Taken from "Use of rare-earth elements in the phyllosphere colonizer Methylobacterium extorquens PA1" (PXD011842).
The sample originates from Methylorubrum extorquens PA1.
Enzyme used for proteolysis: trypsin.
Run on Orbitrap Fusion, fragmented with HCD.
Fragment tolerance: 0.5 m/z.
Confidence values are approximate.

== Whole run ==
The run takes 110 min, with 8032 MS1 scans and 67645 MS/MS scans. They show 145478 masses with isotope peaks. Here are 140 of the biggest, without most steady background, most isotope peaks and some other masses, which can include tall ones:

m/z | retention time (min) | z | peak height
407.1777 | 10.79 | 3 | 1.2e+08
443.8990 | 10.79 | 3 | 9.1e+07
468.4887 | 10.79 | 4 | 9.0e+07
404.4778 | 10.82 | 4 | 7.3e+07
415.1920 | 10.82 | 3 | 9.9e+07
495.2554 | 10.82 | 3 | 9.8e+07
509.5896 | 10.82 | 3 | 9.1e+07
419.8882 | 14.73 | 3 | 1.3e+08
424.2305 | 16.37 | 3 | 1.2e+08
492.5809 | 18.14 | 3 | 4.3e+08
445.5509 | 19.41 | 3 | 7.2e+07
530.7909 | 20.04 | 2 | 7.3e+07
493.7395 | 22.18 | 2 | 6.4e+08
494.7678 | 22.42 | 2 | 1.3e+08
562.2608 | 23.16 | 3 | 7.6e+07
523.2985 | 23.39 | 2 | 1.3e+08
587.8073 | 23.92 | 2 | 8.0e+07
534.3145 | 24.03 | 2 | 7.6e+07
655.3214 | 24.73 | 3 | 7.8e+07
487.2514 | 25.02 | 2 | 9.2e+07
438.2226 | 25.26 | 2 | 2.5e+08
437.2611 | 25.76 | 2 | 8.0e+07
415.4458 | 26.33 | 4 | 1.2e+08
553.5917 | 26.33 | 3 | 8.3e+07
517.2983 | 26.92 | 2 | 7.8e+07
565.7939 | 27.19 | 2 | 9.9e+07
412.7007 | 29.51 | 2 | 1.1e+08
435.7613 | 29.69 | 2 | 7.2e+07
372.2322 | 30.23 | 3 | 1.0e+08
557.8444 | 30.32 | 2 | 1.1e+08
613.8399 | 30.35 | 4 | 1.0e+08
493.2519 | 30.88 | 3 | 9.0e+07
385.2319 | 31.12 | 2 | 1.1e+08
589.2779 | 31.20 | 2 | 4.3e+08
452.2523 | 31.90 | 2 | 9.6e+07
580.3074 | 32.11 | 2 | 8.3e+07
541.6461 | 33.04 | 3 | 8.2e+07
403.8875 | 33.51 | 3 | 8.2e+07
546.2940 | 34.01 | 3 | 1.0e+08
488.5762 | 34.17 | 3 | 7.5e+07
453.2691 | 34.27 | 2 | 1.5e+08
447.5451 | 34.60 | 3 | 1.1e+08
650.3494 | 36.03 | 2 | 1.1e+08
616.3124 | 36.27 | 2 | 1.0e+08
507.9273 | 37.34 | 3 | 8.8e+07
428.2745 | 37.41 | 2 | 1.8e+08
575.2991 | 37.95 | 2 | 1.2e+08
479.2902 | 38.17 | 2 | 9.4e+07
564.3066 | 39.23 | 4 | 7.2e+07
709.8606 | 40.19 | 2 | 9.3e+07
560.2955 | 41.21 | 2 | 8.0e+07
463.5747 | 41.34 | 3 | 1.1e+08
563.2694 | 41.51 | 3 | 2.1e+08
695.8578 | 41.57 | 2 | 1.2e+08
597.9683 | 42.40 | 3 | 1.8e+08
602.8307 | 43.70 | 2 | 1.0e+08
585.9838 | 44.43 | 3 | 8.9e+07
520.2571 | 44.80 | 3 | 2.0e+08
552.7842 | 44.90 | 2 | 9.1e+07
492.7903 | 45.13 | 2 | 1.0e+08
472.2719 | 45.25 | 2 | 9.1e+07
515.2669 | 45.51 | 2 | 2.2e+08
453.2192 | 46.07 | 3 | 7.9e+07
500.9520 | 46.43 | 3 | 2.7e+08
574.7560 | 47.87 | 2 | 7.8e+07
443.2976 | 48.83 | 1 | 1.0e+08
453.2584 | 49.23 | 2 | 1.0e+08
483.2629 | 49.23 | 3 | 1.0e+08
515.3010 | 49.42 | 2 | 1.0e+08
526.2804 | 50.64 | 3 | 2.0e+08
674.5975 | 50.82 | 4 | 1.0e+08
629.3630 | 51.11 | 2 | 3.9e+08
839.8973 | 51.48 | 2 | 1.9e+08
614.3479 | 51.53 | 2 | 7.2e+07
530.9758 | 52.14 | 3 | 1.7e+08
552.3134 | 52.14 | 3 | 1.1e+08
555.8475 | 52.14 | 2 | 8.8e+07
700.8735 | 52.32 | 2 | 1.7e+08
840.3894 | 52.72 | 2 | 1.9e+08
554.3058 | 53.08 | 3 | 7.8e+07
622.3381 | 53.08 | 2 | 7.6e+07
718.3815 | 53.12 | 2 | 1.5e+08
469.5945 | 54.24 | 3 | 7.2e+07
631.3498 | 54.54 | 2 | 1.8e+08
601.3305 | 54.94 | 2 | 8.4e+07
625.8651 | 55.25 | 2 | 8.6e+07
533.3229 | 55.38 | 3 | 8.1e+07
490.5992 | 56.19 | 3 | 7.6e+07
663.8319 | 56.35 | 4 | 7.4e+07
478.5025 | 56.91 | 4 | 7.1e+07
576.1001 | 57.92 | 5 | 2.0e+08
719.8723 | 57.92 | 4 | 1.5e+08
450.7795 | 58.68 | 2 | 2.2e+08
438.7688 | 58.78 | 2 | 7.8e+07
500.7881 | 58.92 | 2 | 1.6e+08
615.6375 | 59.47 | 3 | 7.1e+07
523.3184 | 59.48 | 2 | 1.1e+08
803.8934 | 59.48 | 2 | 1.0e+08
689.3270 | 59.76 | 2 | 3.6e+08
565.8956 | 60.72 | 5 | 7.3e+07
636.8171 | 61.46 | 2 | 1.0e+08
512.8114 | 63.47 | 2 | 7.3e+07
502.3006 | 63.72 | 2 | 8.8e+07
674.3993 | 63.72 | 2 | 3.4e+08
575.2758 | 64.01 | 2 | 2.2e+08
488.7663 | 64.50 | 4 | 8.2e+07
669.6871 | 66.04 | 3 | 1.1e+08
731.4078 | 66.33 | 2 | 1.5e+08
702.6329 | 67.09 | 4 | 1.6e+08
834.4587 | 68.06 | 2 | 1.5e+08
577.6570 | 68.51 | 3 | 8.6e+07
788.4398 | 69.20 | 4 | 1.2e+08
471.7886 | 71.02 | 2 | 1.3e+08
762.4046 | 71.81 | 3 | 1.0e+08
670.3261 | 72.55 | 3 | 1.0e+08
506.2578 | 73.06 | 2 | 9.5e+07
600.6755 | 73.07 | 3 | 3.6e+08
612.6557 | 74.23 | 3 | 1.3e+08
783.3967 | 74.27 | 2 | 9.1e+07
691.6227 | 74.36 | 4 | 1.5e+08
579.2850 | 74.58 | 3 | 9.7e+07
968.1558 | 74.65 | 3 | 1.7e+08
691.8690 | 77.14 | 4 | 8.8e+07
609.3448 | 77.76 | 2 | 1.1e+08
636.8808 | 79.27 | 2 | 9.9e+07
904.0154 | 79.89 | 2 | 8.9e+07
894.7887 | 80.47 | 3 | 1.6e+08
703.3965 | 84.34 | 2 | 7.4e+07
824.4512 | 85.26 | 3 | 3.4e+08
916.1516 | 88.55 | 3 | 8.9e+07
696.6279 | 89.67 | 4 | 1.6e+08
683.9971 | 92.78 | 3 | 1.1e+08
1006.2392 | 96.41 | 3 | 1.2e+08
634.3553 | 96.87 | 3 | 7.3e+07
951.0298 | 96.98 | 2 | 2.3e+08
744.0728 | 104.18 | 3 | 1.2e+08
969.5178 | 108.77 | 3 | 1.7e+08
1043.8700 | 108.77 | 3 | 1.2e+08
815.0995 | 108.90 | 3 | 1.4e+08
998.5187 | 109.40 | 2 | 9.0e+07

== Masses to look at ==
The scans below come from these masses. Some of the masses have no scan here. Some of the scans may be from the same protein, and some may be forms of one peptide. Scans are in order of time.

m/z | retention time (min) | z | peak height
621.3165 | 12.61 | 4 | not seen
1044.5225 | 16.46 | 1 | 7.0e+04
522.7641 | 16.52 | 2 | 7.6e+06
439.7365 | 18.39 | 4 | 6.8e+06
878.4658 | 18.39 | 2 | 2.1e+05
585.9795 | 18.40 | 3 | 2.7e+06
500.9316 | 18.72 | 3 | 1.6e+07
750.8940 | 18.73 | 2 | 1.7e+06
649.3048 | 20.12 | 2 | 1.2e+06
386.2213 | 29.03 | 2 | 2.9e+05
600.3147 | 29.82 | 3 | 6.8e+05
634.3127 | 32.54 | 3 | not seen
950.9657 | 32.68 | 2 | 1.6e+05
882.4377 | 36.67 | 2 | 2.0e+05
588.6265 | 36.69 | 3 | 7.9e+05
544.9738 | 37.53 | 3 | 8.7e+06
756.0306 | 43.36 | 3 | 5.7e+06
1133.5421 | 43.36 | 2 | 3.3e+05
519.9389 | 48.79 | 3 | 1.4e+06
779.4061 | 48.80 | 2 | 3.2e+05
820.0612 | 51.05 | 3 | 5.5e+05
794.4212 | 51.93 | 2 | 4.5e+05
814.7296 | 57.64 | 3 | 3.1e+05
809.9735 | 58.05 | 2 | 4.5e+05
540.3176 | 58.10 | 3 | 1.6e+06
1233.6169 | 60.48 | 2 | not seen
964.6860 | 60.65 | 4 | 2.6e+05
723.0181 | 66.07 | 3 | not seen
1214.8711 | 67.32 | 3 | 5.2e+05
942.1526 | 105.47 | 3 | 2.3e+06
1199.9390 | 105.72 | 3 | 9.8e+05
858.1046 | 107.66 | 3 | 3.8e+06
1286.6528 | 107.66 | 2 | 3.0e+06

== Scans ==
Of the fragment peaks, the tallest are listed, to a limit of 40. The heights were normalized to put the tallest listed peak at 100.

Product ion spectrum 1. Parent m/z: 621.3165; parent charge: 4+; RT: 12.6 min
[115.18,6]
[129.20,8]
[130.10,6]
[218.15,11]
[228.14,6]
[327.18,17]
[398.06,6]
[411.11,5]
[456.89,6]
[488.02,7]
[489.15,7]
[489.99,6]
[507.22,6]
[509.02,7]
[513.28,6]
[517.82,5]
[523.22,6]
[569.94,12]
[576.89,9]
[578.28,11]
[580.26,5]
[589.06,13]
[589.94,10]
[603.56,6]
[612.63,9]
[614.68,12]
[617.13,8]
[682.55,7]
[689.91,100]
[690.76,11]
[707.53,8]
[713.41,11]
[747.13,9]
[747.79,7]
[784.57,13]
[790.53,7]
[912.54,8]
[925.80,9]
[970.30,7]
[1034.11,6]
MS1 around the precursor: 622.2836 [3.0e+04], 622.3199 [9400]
Call: N(deam)GPGEGEAASVQGVALTAPTAVSIER
Est. probability: 0.60
Lower-ranked matches: another sequence or form (0.40)
Source protein: RND efflux transporter, MFP subunit (TK0001_2951, A0A2N9AQF8, Methylorubrum extorquens), if the peptide is right
Fragment annotation: 327.18: b4, 513.28: b6, 578.28: b13++, 603.56: y5, 617.13: precursor-H2O++++, 713.41: b8, 784.57: b9, 970.30: b11

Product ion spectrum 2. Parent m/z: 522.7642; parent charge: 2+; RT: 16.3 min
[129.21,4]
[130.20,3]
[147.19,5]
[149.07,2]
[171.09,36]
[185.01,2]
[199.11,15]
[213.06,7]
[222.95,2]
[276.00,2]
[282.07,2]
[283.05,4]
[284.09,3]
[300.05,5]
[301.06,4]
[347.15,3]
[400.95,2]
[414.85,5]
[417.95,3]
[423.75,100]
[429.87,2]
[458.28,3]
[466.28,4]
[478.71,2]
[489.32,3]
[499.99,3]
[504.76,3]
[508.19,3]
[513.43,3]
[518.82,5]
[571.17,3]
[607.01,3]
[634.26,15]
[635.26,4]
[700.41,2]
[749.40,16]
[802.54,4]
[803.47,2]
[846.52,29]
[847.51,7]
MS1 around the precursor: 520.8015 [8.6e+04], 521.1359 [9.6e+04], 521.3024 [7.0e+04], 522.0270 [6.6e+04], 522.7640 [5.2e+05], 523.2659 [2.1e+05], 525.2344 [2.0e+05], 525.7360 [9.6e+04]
Call: VVPDSAEAEK
Est. probability: 0.99
Source protein: Catalase-related peroxidase (KEC54_13030, A0AAX3WPH9, Methylorubrum extorquens)
Fragment annotation: 129.21: y1-H2O, 147.19: y1, 171.09: a2, 199.11: b2, 347.15: y3, 423.75: y8++, 458.28: y4-H2O, 634.26: y6, 635.26: y6 iso1, 749.40: y7, 846.52: y8, 847.51: y8 iso1

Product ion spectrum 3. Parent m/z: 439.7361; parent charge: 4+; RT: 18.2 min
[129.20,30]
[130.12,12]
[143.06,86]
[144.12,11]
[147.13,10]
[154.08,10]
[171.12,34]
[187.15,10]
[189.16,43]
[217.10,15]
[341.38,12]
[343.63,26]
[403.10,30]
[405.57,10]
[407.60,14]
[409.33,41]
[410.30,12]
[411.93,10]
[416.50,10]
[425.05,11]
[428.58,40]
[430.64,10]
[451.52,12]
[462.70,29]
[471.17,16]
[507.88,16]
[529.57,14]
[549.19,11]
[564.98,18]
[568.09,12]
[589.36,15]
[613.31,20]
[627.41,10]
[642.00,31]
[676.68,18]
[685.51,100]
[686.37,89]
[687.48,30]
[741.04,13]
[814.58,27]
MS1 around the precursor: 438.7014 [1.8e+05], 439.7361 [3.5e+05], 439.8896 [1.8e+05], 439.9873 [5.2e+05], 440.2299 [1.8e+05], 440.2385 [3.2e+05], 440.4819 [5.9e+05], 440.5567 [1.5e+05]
Call: AVSESGPDAKKPTALER
Est. probability: 0.99
Source protein: Catalase-related peroxidase (KEC54_13030, A0AAX3WPH9, Methylorubrum extorquens)
Fragment annotation: 143.06: a2, 171.12: b2, 409.33: y11+++, 428.58: y12+++, 529.57: y15+++, 564.98: y10++, 589.36: y5, 613.31: y11++, 642.00: y12++, 685.51: y13++, 686.37: y6, 687.48: y6 iso1, 741.04: y14-H2O++, 814.58: y7

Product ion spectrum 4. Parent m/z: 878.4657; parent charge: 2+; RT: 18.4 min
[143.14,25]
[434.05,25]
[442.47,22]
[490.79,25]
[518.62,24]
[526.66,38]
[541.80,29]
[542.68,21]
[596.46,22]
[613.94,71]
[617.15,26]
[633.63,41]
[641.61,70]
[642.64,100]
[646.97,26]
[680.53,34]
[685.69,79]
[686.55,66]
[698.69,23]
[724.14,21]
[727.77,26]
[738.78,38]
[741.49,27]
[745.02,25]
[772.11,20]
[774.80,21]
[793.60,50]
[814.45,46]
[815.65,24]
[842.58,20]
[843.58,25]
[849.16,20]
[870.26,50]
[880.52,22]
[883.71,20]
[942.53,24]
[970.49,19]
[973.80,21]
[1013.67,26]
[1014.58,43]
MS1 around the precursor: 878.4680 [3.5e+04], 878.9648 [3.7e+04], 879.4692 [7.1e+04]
Call: AVSESGPDAKKPTALER
Est. probability: 0.99
Source protein: Catalase-related peroxidase (KEC54_13030, A0AAX3WPH9, Methylorubrum extorquens)
Fragment annotation: 143.14: a2, 685.69: y13++, 793.60: y15++, 814.45: y7 or b9, 942.53: b10 or y8, 1013.67: y9

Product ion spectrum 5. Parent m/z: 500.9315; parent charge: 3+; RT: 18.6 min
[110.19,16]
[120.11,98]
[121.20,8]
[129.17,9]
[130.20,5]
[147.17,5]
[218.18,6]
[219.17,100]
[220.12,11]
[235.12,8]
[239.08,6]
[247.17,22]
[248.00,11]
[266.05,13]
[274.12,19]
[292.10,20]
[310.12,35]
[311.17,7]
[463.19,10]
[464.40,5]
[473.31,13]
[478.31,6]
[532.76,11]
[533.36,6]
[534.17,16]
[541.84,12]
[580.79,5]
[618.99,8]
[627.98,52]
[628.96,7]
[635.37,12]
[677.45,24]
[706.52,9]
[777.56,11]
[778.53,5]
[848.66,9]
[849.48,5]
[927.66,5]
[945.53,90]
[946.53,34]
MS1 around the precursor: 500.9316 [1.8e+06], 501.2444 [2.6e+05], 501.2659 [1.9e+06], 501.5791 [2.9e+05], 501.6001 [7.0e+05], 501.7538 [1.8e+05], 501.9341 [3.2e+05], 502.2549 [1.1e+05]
Call: FVATHPAAATAGSTAK
Est. probability: 0.99
Source protein: Catalase-related peroxidase (KEC54_13030, A0AAX3WPH9, Methylorubrum extorquens)
Fragment annotation: 110.19: Imm-H, 120.11: Imm-F, 129.17: y1-H2O, 147.17: y1, 218.18: y2, 219.17: a2, 247.17: b2, 463.19: y5, 473.31: y11++, 532.76: y12-H2O++, 534.17: y6, 541.84: y12++, 618.99: y14-H2O++, 627.98: y14++, 635.37: y7, 677.45: y15++, 706.52: y8 or b7-H2O, 777.56: y9, 778.53: y9 iso1, 848.66: y10, 849.48: y10 iso1, 927.66: y11-H2O, 945.53: y11, 946.53: y11 iso1

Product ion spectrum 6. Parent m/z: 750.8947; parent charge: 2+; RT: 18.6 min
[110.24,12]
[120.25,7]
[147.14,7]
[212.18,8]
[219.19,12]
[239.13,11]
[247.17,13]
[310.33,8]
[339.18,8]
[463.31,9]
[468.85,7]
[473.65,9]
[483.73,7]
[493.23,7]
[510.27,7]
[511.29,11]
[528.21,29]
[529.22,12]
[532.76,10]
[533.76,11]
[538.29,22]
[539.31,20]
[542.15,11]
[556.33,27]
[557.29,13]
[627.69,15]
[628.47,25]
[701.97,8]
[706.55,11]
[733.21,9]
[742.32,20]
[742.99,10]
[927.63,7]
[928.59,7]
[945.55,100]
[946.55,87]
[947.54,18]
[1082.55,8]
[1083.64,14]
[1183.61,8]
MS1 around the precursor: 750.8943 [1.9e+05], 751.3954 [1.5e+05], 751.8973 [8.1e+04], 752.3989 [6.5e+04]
Same neutral mass as scan 5, in a different charge state and at about the same time. The peaks in common include scan 5's b2, y1, y5, y11, y11++ and y12++.
Call: FVATHPAAATAGSTAK
Est. probability: 0.90
Source protein: Catalase-related peroxidase (KEC54_13030, A0AAX3WPH9, Methylorubrum extorquens)
Fragment annotation: 110.24: Imm-H, 147.14: y1, 219.19: a2, 247.17: b2, 463.31: y5, 473.65: y11++, 528.21: a5, 538.29: b5-H2O, 542.15: y12++, 556.33: b5, 557.29: b5 iso1, 706.55: y8 or b7-H2O, 927.63: y11-H2O, 945.55: y11, 1082.55: y12, 1183.61: y13

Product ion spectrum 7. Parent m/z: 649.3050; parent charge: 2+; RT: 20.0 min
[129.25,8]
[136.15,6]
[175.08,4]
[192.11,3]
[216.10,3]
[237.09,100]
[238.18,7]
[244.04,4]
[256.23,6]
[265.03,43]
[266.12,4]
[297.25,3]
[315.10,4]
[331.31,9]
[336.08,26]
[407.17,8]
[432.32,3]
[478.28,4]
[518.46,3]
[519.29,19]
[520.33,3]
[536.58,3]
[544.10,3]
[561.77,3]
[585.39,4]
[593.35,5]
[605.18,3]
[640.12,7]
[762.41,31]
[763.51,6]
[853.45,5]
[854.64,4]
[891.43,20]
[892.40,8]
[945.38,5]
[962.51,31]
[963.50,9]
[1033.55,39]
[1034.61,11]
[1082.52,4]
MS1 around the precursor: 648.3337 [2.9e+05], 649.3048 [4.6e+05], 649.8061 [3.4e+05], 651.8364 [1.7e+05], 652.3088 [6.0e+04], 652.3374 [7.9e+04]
Call: TYAAENESTGVR
Est. probability: 0.99
Source protein: SDR family NAD(P)-dependent oxidoreductase (KEC54_22170, A0AAX3WQI0, Methylorubrum extorquens)
Fragment annotation: 136.15: Imm-Y, 175.08: y1, 237.09: a2, 256.23: y2-H2O, 265.03: b2, 331.31: y3, 336.08: b3, 407.17: b4, 432.32: y4, 519.29: y5, 520.33: y5 iso1, 762.41: y7, 763.51: y7 iso1, 891.43: y8, 892.40: y8 iso1, 945.38: y9-NH3, 962.51: y9, 963.50: y9 iso1, 1033.55: y10, 1034.61: y10 iso1

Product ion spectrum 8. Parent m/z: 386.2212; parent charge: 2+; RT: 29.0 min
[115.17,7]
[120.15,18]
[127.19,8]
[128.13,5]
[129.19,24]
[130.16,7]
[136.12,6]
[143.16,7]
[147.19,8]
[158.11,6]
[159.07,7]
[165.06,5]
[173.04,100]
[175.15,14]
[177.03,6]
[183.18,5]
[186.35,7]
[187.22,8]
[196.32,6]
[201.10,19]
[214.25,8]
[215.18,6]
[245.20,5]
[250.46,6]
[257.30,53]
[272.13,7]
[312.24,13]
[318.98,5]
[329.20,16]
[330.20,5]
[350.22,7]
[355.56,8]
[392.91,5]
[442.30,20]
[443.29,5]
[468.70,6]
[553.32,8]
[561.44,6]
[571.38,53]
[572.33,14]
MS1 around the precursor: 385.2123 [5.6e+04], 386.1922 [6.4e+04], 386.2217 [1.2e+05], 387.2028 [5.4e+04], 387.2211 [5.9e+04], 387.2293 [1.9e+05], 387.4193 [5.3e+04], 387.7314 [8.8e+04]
Call: TVELPGR
Est. probability: 0.98
Source protein: RND efflux transporter, MFP subunit (TK0001_2951, A0A2N9AQF8, Methylorubrum extorquens)
Fragment annotation: 158.11: y1-NH3, 173.04: a2, 175.15: y1, 183.18: b2-H2O, 201.10: b2, 312.24: b3-H2O or y3-NH3, 329.20: y3, 330.20: b3, 442.30: y4, 443.29: b4, 553.32: y5-H2O, 571.38: y5, 572.33: y5 iso1

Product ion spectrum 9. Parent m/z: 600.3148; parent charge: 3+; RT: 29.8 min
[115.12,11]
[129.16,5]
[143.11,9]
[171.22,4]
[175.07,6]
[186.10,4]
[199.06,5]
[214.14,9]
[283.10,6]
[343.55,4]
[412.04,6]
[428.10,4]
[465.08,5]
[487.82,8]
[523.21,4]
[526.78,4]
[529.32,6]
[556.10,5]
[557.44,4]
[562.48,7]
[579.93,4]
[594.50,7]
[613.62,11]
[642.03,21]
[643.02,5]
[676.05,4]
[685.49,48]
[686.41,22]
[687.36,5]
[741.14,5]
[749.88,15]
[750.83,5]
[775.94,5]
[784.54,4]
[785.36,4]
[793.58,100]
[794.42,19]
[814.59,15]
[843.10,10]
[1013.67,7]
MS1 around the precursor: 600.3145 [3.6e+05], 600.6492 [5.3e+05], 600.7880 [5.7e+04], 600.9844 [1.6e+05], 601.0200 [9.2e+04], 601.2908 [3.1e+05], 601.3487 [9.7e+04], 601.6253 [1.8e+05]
Against scan 4, this peptide measures about 43.01 Da heavier. The peaks in common include that scan's y9, y13++ and y15++.
Call: (carb)-AVSESGPDAKKPTALER
Est. probability: 0.85
Lower-ranked matches: another sequence or form (0.15)
Source protein: Catalase-related peroxidase (KEC54_13030, A0AAX3WPH9, Methylorubrum extorquens)
Fragment annotation: 115.12: b1, 175.07: y1, 186.10: a2, 214.14: b2, 283.10: b3-H2O, 557.44: b11++, 613.62: y11++, 642.03: y12++, 685.49: y13++, 686.41: y6, 687.36: y6 iso1, 749.88: y14++, 784.54: y15-H2O++, 793.58: y15++, 814.59: y7, 843.10: y16++, 1013.67: y9

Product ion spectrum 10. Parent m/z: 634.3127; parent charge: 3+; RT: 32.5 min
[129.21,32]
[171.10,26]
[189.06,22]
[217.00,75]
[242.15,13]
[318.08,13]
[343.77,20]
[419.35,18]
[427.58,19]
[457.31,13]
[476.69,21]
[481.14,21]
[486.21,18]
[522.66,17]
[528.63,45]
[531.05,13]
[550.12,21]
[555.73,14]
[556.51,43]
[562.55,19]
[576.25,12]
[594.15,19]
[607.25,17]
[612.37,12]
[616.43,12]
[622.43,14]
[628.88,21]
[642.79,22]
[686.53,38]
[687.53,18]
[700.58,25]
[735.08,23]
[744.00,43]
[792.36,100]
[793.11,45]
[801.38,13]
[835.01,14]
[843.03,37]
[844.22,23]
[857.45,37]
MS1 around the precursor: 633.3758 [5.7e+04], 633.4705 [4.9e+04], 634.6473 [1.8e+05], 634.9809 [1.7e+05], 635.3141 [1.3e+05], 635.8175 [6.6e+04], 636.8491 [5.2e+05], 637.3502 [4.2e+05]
Call: TDTPSDADLKGNPGIGQSK
Est. probability: 0.99
Source protein: Uncharacterized protein (BK022_08945, A0A1S1PAE2, Methylorubrum extorquens)
Fragment annotation: 129.21: y1-H2O, 189.06: a2, 217.00: b2, 318.08: b3, 343.77: y7++, 419.35: y4, 522.66: b10++ or y16-H2O+++, 528.63: y16+++, 550.12: y11++, 562.55: y17+++, 607.25: y12++, 642.79: y13++, 686.53: y7, 687.53: y7 iso1, 700.58: y14++, 735.08: y15-H2O++, 744.00: y15++, 792.36: y16++, 843.03: y17++, 857.45: y9

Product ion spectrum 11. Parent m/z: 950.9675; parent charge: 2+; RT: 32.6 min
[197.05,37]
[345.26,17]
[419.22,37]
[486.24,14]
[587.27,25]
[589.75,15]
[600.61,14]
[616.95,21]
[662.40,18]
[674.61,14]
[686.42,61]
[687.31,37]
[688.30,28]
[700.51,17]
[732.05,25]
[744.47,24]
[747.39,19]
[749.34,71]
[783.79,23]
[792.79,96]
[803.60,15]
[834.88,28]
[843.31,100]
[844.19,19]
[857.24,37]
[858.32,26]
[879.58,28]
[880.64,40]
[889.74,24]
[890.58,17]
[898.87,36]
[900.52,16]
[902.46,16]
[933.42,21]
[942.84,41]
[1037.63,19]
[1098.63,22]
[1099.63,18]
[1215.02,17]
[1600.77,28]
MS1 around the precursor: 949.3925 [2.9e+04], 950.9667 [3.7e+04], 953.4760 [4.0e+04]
Same neutral mass as scan 10, in a different charge state and at about the same time. Shared peaks include that scan's y4, y7, y14++, y16++ and y17++.
Call: TDTPSDADLKGNPGIGQSK
Est. probability: 0.99
Source protein: Uncharacterized protein (BK022_08945, A0A1S1PAE2, Methylorubrum extorquens)
Fragment annotation: 345.26: y3-NH3, 419.22: y4, 686.42: y7, 688.30: b7, 700.51: y14++, 792.79: y16++, 843.31: y17++, 900.52: y18++, 942.84: precursor-NH3++, 1098.63: y11, 1099.63: y11 iso1

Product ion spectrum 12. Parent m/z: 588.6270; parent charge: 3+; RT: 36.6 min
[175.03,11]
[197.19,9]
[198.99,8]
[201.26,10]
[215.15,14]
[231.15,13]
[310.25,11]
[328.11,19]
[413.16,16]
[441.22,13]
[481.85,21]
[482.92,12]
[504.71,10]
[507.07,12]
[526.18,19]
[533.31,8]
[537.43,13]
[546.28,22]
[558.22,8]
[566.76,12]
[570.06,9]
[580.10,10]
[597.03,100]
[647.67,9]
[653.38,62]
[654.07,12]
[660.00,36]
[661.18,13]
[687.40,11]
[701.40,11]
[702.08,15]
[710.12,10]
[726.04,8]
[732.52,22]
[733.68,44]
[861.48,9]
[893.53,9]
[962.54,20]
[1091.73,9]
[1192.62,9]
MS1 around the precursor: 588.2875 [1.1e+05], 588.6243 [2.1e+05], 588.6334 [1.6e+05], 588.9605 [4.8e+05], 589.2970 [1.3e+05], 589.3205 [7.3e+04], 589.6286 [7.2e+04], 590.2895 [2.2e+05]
Call: ESEIITETEADTAAKR
Est. probability: 0.99
Source protein: Putative flagellar FlbT family protein (TK0001_4874, A0A1P8QJ38, Methylorubrum extorquens)
Fragment annotation: 175.03: y1, 198.99: b2-H2O, 328.11: b3-H2O, 441.22: b4-H2O, 481.85: y9++, 537.43: y10-H2O++, 546.28: y5 or y10++, 597.03: y11++, 653.38: y12++, 660.00: b12++, 710.12: y13++, 732.52: y7, 861.48: y8, 962.54: y9, 1091.73: y10, 1192.62: y11

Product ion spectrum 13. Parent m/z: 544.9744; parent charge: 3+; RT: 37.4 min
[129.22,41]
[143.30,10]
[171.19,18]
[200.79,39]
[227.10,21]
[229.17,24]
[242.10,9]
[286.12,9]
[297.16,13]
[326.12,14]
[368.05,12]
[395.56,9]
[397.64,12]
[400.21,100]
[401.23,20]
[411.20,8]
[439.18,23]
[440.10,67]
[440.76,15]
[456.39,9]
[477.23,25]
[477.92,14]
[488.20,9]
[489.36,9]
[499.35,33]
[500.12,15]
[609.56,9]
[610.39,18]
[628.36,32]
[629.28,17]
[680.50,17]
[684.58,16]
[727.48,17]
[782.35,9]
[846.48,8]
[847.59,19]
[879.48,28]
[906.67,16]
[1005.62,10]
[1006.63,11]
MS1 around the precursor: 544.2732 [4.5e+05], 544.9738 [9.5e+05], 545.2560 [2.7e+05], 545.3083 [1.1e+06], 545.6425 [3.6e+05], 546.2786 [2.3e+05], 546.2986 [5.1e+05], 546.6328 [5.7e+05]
Call: LKPAQAAPEVEVPAGR
Est. probability: 0.90
Source protein: Uncharacterized protein (KEC54_22440, A0AAX3WF11, Methylorubrum extorquens)
Fragment annotation: 200.79: y4++, 242.10: b2, 400.21: y4, 401.23: y4 iso1, 477.23: y9++, 499.35: y5, 609.56: b6, 610.39: y6-H2O, 628.36: y6, 629.28: y6 iso1, 680.50: b7, 727.48: y7, 906.67: b9, 1005.62: b10, 1006.63: y10-H2O

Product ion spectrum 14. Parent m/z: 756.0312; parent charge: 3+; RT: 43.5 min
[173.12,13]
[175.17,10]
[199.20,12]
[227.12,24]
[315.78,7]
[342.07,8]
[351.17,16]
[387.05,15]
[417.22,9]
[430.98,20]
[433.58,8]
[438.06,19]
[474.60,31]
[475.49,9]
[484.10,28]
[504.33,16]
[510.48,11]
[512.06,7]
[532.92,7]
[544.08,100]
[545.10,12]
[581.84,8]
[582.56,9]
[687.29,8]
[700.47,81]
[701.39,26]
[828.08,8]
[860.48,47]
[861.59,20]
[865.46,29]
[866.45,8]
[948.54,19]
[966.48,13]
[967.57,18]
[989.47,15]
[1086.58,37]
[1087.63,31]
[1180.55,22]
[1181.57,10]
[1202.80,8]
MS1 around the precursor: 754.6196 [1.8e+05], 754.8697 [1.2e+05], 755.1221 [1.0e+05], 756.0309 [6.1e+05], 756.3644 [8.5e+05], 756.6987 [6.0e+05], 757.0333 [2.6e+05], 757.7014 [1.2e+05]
Call: TQAHPTTGATVDPEC(cam)PVSLER
Est. probability: 0.99
Source protein: Uncharacterized protein (KEC54_22440, A0AAX3WF11, Methylorubrum extorquens)
Fragment annotation: 175.17: y1, 417.22: y3, 430.98: y7++, 433.58: b9++, 484.10: b10++, 504.33: y4, 544.08: y9++, 581.84: b12-H2O++, 700.47: y6, 860.48: y7, 861.59: y7 iso1, 865.46: b9, 948.54: b10-H2O, 966.48: b10, 989.47: y8, 1086.58: y9, 1087.63: y9 iso1, 1180.55: b12, 1181.57: b12 iso1

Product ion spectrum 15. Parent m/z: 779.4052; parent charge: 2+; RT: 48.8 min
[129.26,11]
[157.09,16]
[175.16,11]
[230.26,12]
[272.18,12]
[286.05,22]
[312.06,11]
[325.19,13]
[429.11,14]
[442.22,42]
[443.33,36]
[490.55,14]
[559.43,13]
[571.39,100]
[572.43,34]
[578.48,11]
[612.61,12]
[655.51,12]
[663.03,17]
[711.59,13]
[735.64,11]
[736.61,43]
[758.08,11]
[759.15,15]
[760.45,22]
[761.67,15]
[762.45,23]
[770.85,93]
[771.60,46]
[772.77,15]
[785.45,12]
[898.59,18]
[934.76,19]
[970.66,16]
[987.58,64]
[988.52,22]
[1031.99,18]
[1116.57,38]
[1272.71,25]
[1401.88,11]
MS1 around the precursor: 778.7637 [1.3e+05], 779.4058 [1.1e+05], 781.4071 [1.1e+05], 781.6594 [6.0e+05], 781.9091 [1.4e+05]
Call: REPNYLVDEIGPR
Est. probability: 0.99
Source protein: Catalase-related peroxidase (KEC54_13030, A0AAX3WPH9, Methylorubrum extorquens)
Fragment annotation: 129.26: a1, 157.09: y1-H2O, 175.16: y1, 272.18: y2, 286.05: b2, 442.22: y4, 571.39: y5, 572.43: y5 iso1, 770.85: precursor-H2O++, 785.45: y7, 898.59: y8, 987.58: b8, 988.52: b8 iso1, 1116.57: b9, 1272.71: y11, 1401.88: y12

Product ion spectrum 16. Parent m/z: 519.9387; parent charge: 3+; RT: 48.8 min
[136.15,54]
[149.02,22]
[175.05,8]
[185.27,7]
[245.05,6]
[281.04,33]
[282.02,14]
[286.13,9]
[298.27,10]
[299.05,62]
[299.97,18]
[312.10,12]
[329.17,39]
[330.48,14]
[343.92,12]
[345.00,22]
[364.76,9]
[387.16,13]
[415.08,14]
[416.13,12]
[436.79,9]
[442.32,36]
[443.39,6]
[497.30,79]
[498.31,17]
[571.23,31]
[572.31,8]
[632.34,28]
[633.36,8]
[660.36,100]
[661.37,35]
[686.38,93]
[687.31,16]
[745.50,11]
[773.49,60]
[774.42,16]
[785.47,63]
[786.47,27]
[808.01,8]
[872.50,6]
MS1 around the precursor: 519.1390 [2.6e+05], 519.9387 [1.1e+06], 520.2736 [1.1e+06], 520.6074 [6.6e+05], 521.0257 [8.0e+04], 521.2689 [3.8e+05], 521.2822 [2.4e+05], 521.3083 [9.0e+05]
The same neutral mass as scan 15, at another charge and at about the same time. The peaks in common include scan 15's b2, y1, y4, y5 and y7.
Call: REPNYLVDEIGPR
Est. probability: 0.99
Source protein: Catalase-related peroxidase (KEC54_13030, A0AAX3WPH9, Methylorubrum extorquens)
Fragment annotation: 136.15: Imm-Y, 175.05: y1, 286.13: b2, 329.17: y3, 343.92: y6++, 387.16: b6++, 436.79: b7++, 442.32: y4, 443.39: y4 iso1, 497.30: b4, 498.31: b4 iso1, 571.23: y5, 572.31: y5 iso1, 632.34: a5, 660.36: b5, 661.37: b5 iso1, 686.38: y6, 687.31: y6 iso1, 773.49: b6, 774.42: b6 iso1, 785.47: y7, 786.47: y7 iso1, 872.50: b7

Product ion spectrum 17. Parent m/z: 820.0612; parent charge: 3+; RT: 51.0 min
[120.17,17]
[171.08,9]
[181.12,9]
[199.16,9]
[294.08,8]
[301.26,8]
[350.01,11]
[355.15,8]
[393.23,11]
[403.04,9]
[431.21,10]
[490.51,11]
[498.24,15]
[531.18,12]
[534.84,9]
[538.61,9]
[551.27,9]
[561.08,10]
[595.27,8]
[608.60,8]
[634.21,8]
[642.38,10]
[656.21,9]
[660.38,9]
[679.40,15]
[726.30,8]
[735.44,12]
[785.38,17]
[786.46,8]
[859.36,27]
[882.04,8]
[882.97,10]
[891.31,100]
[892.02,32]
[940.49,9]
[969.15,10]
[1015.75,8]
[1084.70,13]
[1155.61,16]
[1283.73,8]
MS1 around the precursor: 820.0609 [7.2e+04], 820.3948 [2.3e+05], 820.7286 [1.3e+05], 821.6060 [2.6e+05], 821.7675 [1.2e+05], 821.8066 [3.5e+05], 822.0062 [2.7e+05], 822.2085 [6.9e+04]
Call: FSDATGVPTIADGAANANPHGM(ox)SLK
Est. probability: 0.90
Source protein: Catalase-related peroxidase (KEC54_13030, A0AAX3WPH9, Methylorubrum extorquens)
Fragment annotation: 120.17: Imm-F, 350.01: b3, 393.23: y7++ or a4, 403.04: b4-H2O, 551.27: y5, 634.21: y13-NH3++, 642.38: y13++, 660.38: b7-H2O, 735.44: y15++, 785.38: y7, 786.46: y7 iso1, 882.04: y18-H2O++, 891.31: y18++, 940.49: y19++, 969.15: y20++, 1084.70: y10, 1155.61: y11, 1283.73: y13

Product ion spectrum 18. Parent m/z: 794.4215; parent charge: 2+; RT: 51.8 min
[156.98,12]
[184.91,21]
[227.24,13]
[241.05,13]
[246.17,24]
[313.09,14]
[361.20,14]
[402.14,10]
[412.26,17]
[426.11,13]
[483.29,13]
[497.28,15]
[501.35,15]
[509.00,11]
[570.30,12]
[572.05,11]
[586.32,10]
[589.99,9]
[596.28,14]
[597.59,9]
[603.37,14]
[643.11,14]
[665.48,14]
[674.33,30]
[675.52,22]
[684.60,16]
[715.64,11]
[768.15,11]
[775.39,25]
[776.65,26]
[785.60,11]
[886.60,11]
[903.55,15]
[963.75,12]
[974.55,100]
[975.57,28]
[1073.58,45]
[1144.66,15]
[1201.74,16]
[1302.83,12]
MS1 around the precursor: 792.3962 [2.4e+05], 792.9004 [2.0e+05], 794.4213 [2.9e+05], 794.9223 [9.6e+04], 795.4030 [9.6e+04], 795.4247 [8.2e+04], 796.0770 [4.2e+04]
Call: LATTGAVAQTALEDAR
Est. probability: 0.99
Source protein: RND efflux transporter, MFP subunit (TK0001_2951, A0A2N9AQF8, Methylorubrum extorquens)
Fragment annotation: 246.17: y2, 361.20: y3, 497.28: b6-H2O, 586.32: y5-NH3 or a7, 596.28: b7-H2O, 603.37: y5, 674.33: y6, 775.39: y7, 785.60: precursor-H2O++, 903.55: y8, 974.55: y9, 975.57: y9 iso1, 1073.58: y10, 1144.66: y11, 1201.74: y12, 1302.83: y13

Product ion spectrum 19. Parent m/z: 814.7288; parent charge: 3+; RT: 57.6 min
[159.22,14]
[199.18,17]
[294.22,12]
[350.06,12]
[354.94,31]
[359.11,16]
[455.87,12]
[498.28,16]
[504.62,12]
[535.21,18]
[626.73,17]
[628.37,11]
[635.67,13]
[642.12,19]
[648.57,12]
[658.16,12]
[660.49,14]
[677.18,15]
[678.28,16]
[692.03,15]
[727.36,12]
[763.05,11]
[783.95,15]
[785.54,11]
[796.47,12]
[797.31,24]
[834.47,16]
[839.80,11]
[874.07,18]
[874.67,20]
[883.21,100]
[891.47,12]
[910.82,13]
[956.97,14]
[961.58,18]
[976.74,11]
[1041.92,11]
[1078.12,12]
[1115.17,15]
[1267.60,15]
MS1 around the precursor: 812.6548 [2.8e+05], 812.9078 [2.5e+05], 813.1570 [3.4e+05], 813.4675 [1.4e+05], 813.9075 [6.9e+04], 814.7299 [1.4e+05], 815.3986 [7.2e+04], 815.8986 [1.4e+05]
Relative to scan 17, this peptide measures about 16.00 Da lighter. The peaks in common include that scan's b3. Shifted by that mass, divided by the ion's charge: scan 17's y5 to 535.21, y13 to 1267.60, y15++ to 727.36.
Call: FSDATGVPTIADGAANANPHGMSLK
Est. probability: 0.90
Source protein: Catalase-related peroxidase (KEC54_13030, A0AAX3WPH9, Methylorubrum extorquens)
Fragment annotation: 350.06: b3, 535.21: y5, 678.28: b7, 692.03: y14++, 727.36: y15++, 783.95: y16++, 834.47: y17++, 874.07: y18-H2O++, 883.21: y8 or y18++, 1267.60: y13

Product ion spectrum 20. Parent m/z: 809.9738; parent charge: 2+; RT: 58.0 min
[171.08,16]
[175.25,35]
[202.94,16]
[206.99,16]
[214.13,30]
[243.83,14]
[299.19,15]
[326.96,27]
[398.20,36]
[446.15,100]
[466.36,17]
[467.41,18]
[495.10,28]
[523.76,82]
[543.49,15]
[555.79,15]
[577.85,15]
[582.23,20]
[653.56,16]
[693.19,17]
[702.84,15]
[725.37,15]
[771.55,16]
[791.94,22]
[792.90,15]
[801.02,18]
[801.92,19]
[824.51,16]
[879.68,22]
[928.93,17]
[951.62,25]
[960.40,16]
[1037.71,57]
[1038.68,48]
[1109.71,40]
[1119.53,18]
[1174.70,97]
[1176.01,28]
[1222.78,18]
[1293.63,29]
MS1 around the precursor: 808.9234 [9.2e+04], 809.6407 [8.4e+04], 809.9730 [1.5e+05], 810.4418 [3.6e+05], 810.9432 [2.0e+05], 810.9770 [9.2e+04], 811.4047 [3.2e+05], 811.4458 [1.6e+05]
Call: AAALALASAGAHVVAVAR
Est. probability: 0.90
Source protein: SDR family NAD(P)-dependent oxidoreductase (KEC54_22170, A0AAX3WQI0, Methylorubrum extorquens)
Fragment annotation: 175.25: y1, 214.13: b3, 299.19: a4, 398.20: b5, 582.23: b7, 801.02: precursor-H2O++, 879.68: y9, 1037.71: y11

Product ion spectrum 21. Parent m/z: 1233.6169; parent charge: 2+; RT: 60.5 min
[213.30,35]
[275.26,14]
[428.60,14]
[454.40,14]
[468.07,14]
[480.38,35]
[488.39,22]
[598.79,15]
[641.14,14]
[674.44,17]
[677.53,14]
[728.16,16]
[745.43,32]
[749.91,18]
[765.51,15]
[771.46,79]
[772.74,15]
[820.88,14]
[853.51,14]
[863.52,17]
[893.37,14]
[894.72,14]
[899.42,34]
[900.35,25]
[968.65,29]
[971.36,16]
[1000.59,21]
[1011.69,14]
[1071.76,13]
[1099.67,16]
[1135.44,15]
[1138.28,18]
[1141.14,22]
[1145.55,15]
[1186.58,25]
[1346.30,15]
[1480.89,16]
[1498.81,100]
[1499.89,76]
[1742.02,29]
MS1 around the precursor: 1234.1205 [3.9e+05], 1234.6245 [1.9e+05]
Call: VLAQLAEAGDPTNDATKPWPESR
Est. probability: 0.99
Source protein: Catalase-related peroxidase (KEC54_13030, A0AAX3WPH9, Methylorubrum extorquens)
Fragment annotation: 213.30: b2, 488.39: y4, 674.44: y5, 749.91: y13++, 771.46: y6, 853.51: b9, 899.42: y7, 968.65: b10, 1000.59: y8, 1071.76: y9, 1186.58: y10, 1480.89: y13-H2O, 1498.81: y13, 1499.89: y13 iso1, 1742.02: y16

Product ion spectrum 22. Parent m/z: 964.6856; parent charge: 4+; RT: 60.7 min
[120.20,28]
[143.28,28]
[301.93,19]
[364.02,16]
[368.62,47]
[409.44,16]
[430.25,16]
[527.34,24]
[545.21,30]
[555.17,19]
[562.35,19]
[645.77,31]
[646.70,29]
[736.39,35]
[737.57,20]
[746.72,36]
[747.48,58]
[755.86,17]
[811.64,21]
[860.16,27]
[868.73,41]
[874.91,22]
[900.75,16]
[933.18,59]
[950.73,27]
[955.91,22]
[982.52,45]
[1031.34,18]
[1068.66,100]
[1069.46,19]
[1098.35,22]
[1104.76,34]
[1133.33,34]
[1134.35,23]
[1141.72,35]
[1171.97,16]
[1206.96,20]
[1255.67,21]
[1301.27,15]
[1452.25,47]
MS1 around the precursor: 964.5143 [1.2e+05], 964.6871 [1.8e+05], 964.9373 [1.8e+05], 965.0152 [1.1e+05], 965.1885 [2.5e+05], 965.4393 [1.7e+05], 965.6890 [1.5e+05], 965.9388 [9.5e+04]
Call: GLTGTDPEAIEGDSTFEGDVENETTPEGGVDPNHRGR
Est. probability: 0.90
Source protein: Uncharacterized protein (BK022_08945, A0A1S1PAE2, Methylorubrum extorquens)
Fragment annotation: 120.20: Imm-F, 143.28: a2, 430.25: b5, 527.34: b6-H2O, 545.21: b6, 736.39: y6, 737.57: y6 iso1, 755.86: y21+++, 811.64: y15++, 868.73: y16++, 933.18: y17++, 950.73: y8, 982.52: y18++, 1031.34: y19-H2O++, 1068.66: y20++, 1104.76: y31+++, 1133.33: y21++, 1141.72: b12, 1206.96: y22++

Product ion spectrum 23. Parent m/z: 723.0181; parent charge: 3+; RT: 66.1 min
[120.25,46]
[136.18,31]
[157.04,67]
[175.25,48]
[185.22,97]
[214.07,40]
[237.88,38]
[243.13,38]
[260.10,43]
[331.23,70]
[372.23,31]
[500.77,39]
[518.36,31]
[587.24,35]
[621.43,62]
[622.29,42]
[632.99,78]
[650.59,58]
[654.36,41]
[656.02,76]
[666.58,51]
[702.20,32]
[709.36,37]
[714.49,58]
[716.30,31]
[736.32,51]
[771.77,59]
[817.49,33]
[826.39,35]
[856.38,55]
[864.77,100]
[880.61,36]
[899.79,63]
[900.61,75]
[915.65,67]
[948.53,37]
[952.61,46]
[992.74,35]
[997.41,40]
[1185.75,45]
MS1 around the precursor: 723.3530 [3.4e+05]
Call: LASPAWNETGKLYDFPSDR
Est. probability: 0.99
Source protein: SDR family NAD(P)-dependent oxidoreductase (KEC54_22170, A0AAX3WQI0, Methylorubrum extorquens)
Fragment annotation: 120.25: Imm-F, 136.18: Imm-Y, 175.25: y1, 185.22: b2, 237.88: y4++, 621.43: y5, 632.99: y16+++, 714.49: y12++, 716.30: b13++, 736.32: y6, 771.77: y13++, 864.77: y14++, 948.53: y16++, 997.41: b18++

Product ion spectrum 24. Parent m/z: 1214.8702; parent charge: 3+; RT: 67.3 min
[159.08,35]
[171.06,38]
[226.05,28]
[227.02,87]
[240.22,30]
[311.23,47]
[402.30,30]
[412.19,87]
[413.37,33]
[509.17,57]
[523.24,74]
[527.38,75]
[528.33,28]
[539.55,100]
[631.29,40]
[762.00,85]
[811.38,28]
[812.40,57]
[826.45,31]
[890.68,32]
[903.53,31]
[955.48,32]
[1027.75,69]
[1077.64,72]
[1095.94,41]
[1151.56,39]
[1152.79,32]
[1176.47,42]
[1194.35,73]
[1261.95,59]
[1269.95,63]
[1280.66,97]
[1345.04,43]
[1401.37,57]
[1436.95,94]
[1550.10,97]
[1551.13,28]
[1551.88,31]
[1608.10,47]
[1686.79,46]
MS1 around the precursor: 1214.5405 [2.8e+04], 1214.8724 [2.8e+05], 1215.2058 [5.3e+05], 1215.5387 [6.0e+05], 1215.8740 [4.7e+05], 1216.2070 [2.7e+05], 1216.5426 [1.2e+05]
Against scan 22, the neutral mass is about 213.12 Da lighter. Shifted by that mass, divided by the ion's charge: that scan's y6 to 523.24 (y4 here), y16++ to 762.00 (y14++ here), y17++ to 826.45 (y15++ here).
Call: GLTGTDPEAIEGDSTFEGDVENETTPEGGVDPNHR
Est. probability: 0.90
Source protein: Uncharacterized protein (BK022_08945, A0A1S1PAE2, Methylorubrum extorquens)
Fragment annotation: 171.06: b2, 311.23: b4-H2O, 412.19: b5-H2O, 413.37: b5-H2O iso1, 523.24: y4, 539.55: y10++, 762.00: y14++, 826.45: y15++, 955.48: b10, 1077.64: y10, 1194.35: y22++, 1345.04: y25++, 1401.37: y26++, 1436.95: y27++, 1550.10: y29++, 1551.88: b31-H2O++

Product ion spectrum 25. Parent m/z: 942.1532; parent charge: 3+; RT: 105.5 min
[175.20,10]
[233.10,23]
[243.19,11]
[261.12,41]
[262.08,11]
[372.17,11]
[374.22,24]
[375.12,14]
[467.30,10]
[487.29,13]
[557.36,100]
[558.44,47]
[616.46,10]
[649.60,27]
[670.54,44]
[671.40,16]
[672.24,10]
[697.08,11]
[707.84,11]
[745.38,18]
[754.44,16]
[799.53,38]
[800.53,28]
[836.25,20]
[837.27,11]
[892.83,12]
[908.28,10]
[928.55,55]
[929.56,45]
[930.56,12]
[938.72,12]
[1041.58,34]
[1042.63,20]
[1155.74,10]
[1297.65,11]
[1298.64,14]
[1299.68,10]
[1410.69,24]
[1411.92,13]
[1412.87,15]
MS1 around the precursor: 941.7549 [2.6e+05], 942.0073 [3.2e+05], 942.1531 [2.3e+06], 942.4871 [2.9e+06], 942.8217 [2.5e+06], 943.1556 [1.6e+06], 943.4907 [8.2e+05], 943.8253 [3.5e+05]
Call: LGEVYRADDYDLPYILEEIPALTR
Est. probability: 0.90
Source protein: Uncharacterized protein (KEC54_22440, A0AAX3WF11, Methylorubrum extorquens)
Fragment annotation: 175.20: y1, 372.17: y3-NH3, 557.36: y5, 558.44: y5 iso1, 649.60: b11++, 670.54: y6, 671.40: y6 iso1, 697.08: b12-H2O++, 707.84: y12++, 745.38: b13-H2O++, 754.44: b13++, 799.53: y7, 836.25: b14++, 892.83: b15++, 928.55: y8, 1041.58: y9, 1042.63: y9 iso1, 1297.65: b11, 1410.69: b12

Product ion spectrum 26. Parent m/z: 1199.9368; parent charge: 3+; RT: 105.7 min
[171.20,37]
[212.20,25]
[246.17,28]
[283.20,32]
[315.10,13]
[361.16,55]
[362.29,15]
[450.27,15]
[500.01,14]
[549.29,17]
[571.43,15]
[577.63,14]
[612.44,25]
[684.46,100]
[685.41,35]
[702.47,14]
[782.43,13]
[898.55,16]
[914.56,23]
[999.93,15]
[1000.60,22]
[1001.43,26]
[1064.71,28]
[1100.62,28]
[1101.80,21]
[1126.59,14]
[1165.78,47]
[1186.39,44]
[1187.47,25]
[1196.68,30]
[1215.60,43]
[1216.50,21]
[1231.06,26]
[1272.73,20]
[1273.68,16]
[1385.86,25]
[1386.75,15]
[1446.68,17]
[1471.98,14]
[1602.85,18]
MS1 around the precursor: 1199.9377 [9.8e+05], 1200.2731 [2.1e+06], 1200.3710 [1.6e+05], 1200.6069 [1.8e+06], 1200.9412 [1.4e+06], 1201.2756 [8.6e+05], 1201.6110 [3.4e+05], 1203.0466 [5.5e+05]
Call: VVPDSAEAEKALLFMPNALTDGIDVSDDPLIDAR
Est. probability: 0.90
Source protein: Catalase-related peroxidase (KEC54_13030, A0AAX3WPH9, Methylorubrum extorquens)
Fragment annotation: 171.20: a2, 246.17: y2, 361.16: y3, 362.29: y3 iso1, 549.29: b11++, 684.46: y6, 685.41: y6 iso1, 782.43: y7-NH3, 898.55: b9, 914.56: y8, 1001.43: y9, 1064.71: y20++, 1100.62: y10, 1101.80: y10 iso1, 1126.59: b22-H2O++, 1215.60: y11, 1216.50: y11 iso1, 1385.86: y13, 1386.75: y13 iso1

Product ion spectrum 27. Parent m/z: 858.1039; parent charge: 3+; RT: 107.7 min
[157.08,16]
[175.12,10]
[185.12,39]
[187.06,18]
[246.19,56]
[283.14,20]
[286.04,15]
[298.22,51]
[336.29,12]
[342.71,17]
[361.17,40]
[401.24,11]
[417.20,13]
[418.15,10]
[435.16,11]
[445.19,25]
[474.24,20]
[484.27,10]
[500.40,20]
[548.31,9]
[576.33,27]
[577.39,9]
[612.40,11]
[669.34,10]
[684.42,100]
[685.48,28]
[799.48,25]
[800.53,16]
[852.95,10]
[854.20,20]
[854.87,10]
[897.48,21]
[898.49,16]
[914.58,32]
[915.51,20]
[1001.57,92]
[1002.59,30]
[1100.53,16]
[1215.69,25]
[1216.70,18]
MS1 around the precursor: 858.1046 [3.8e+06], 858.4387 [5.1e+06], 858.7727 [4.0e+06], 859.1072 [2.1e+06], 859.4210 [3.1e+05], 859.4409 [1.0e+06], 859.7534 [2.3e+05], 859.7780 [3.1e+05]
Against scan 26, the neutral mass is about 1025.50 Da lighter. Recurring here: scan 26's y2, y3, y6, y8, y9, y10 and y11.
Call: ALLFMPNALTDGIDVSDDPLIDAR
Est. probability: 0.99
Source protein: Catalase-related peroxidase (KEC54_13030, A0AAX3WPH9, Methylorubrum extorquens)
Fragment annotation: 157.08: y1-H2O or a2, 175.12: y1, 185.12: b2, 246.19: y2, 298.22: b3, 342.71: y6++, 361.17: y3, 445.19: b4, 474.24: y4, 548.31: a5, 576.33: b5, 577.39: b5 iso1, 684.42: y6, 685.48: y6 iso1, 799.48: y7, 800.53: y7 iso1, 897.48: y8-NH3, 898.49: y8-NH3 iso1, 914.58: y8, 915.51: y8 iso1, 1001.57: y9, 1002.59: y9 iso1, 1100.53: y10, 1215.69: y11, 1216.70: y11 iso1

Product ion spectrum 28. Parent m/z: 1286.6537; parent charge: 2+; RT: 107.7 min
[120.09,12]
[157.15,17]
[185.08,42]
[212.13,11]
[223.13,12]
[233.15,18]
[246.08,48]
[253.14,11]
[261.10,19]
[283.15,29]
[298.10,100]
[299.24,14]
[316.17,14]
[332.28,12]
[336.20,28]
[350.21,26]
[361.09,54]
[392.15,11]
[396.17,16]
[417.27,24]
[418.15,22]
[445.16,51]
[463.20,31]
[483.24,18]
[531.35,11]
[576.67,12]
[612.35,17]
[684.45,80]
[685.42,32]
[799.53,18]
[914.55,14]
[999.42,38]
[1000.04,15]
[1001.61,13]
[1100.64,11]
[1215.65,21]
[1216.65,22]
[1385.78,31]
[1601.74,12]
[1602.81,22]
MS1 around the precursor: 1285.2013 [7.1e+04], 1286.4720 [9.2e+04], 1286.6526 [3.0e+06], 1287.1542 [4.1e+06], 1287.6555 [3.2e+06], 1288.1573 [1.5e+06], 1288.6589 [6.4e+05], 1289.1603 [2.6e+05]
Same neutral mass as scan 27, at another charge and at about the same time. Recurring here: scan 27's y2, y3, y6, y7, y8, y9, y10 and y11.
Call: ALLFMPNALTDGIDVSDDPLIDAR
Est. probability: 0.99
Source protein: Catalase-related peroxidase (KEC54_13030, A0AAX3WPH9, Methylorubrum extorquens)
Fragment annotation: 120.09: Imm-F, 157.15: a2 or y1-H2O, 185.08: b2, 246.08: y2, 298.10: b3, 361.09: y3, 417.27: a4, 445.16: b4, 684.45: y6, 685.42: y6 iso1, 799.53: y7, 914.55: y8, 999.42: y19++, 1001.61: y9, 1100.64: y10, 1215.65: y11, 1216.65: a12, 1385.78: y13, 1601.74: y15

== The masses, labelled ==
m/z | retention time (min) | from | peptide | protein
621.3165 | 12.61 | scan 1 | N(deam)GPGEGEAASVQGVALTAPTAVSIER (uncertain) | RND efflux transporter, MFP subunit (A0A2N9AQF8), if the peptide is right
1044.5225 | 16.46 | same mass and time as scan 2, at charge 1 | VVPDSAEAEK | Catalase-related peroxidase (A0AAX3WPH9)
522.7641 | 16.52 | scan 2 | VVPDSAEAEK | Catalase-related peroxidase (A0AAX3WPH9)
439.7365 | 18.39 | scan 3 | AVSESGPDAKKPTALER | Catalase-related peroxidase (A0AAX3WPH9)
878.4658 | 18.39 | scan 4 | AVSESGPDAKKPTALER | Catalase-related peroxidase (A0AAX3WPH9)
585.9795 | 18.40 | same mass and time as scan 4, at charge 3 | AVSESGPDAKKPTALER | Catalase-related peroxidase (A0AAX3WPH9)
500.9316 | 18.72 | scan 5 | FVATHPAAATAGSTAK | Catalase-related peroxidase (A0AAX3WPH9)
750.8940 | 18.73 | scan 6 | FVATHPAAATAGSTAK | Catalase-related peroxidase (A0AAX3WPH9)
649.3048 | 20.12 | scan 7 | TYAAENESTGVR | SDR family NAD(P)-dependent oxidoreductase (A0AAX3WQI0)
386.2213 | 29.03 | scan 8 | TVELPGR | RND efflux transporter, MFP subunit (A0A2N9AQF8)
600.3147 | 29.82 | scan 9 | (carb)-AVSESGPDAKKPTALER | Catalase-related peroxidase (A0AAX3WPH9)
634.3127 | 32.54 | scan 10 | TDTPSDADLKGNPGIGQSK | Uncharacterized protein (A0A1S1PAE2)
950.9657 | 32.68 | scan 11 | TDTPSDADLKGNPGIGQSK | Uncharacterized protein (A0A1S1PAE2)
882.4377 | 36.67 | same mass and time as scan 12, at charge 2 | ESEIITETEADTAAKR | Putative flagellar FlbT family protein (A0A1P8QJ38)
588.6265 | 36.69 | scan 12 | ESEIITETEADTAAKR | Putative flagellar FlbT family protein (A0A1P8QJ38)
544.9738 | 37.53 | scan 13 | LKPAQAAPEVEVPAGR | Uncharacterized protein (A0AAX3WF11)
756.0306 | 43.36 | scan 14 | TQAHPTTGATVDPEC(cam)PVSLER | Uncharacterized protein (A0AAX3WF11)
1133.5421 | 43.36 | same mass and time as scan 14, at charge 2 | TQAHPTTGATVDPEC(cam)PVSLER | Uncharacterized protein (A0AAX3WF11)
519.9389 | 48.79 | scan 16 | REPNYLVDEIGPR | Catalase-related peroxidase (A0AAX3WPH9)
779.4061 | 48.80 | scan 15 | REPNYLVDEIGPR | Catalase-related peroxidase (A0AAX3WPH9)
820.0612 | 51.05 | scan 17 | FSDATGVPTIADGAANANPHGM(ox)SLK | Catalase-related peroxidase (A0AAX3WPH9)
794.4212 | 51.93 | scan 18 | LATTGAVAQTALEDAR | RND efflux transporter, MFP subunit (A0A2N9AQF8)
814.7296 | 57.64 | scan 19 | FSDATGVPTIADGAANANPHGMSLK | Catalase-related peroxidase (A0AAX3WPH9)
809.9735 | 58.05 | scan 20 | AAALALASAGAHVVAVAR | SDR family NAD(P)-dependent oxidoreductase (A0AAX3WQI0)
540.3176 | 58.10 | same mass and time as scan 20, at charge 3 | AAALALASAGAHVVAVAR | SDR family NAD(P)-dependent oxidoreductase (A0AAX3WQI0)
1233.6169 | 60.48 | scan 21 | VLAQLAEAGDPTNDATKPWPESR | Catalase-related peroxidase (A0AAX3WPH9)
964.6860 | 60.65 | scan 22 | GLTGTDPEAIEGDSTFEGDVENETTPEGGVDPNHRGR | Uncharacterized protein (A0A1S1PAE2)
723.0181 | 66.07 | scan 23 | LASPAWNETGKLYDFPSDR | SDR family NAD(P)-dependent oxidoreductase (A0AAX3WQI0)
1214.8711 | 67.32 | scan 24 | GLTGTDPEAIEGDSTFEGDVENETTPEGGVDPNHR | Uncharacterized protein (A0A1S1PAE2)
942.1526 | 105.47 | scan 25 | LGEVYRADDYDLPYILEEIPALTR | Uncharacterized protein (A0AAX3WF11)
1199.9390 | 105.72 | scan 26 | VVPDSAEAEKALLFMPNALTDGIDVSDDPLIDAR | Catalase-related peroxidase (A0AAX3WPH9)
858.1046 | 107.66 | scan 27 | ALLFMPNALTDGIDVSDDPLIDAR | Catalase-related peroxidase (A0AAX3WPH9)
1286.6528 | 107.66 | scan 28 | ALLFMPNALTDGIDVSDDPLIDAR | Catalase-related peroxidase (A0AAX3WPH9)

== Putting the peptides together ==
- Scans 2, 3, 4, 5, 6, 9, 15, 16, 17, 19, 21, 26, 27 and 28: 8 peptides of Catalase-related peroxidase (KEC54_13030, A0AAX3WPH9, Methylorubrum extorquens). These scans cover residues 89-113, 146-178, 227-239, 249-271 and 284-317 of its 330 residues.
- Scans 7, 20 and 23: 3 peptides of SDR family NAD(P)-dependent oxidoreductase (KEC54_22170, A0AAX3WQI0, Methylorubrum extorquens). These scans cover residues 23-40, 171-182 and 221-239 of its 247 residues.
- Scans 8 and 18: 2 peptides of RND efflux transporter, MFP subunit (TK0001_2951, A0A2N9AQF8, Methylorubrum extorquens). These scans cover residues 282-288 and 366-381 of its 576 residues. Scan 1 may belong here too.
- Scans 10, 11, 22 and 24: 3 peptides of Uncharacterized protein (BK022_08945, A0A1S1PAE2, Methylorubrum extorquens). These scans cover residues 7-62 of its 65 residues.
- Scans 13, 14 and 25: 3 peptides of Uncharacterized protein (KEC54_22440, A0AAX3WF11, Methylorubrum extorquens). These scans cover residues 2-46 and 92-107 of its 134 residues.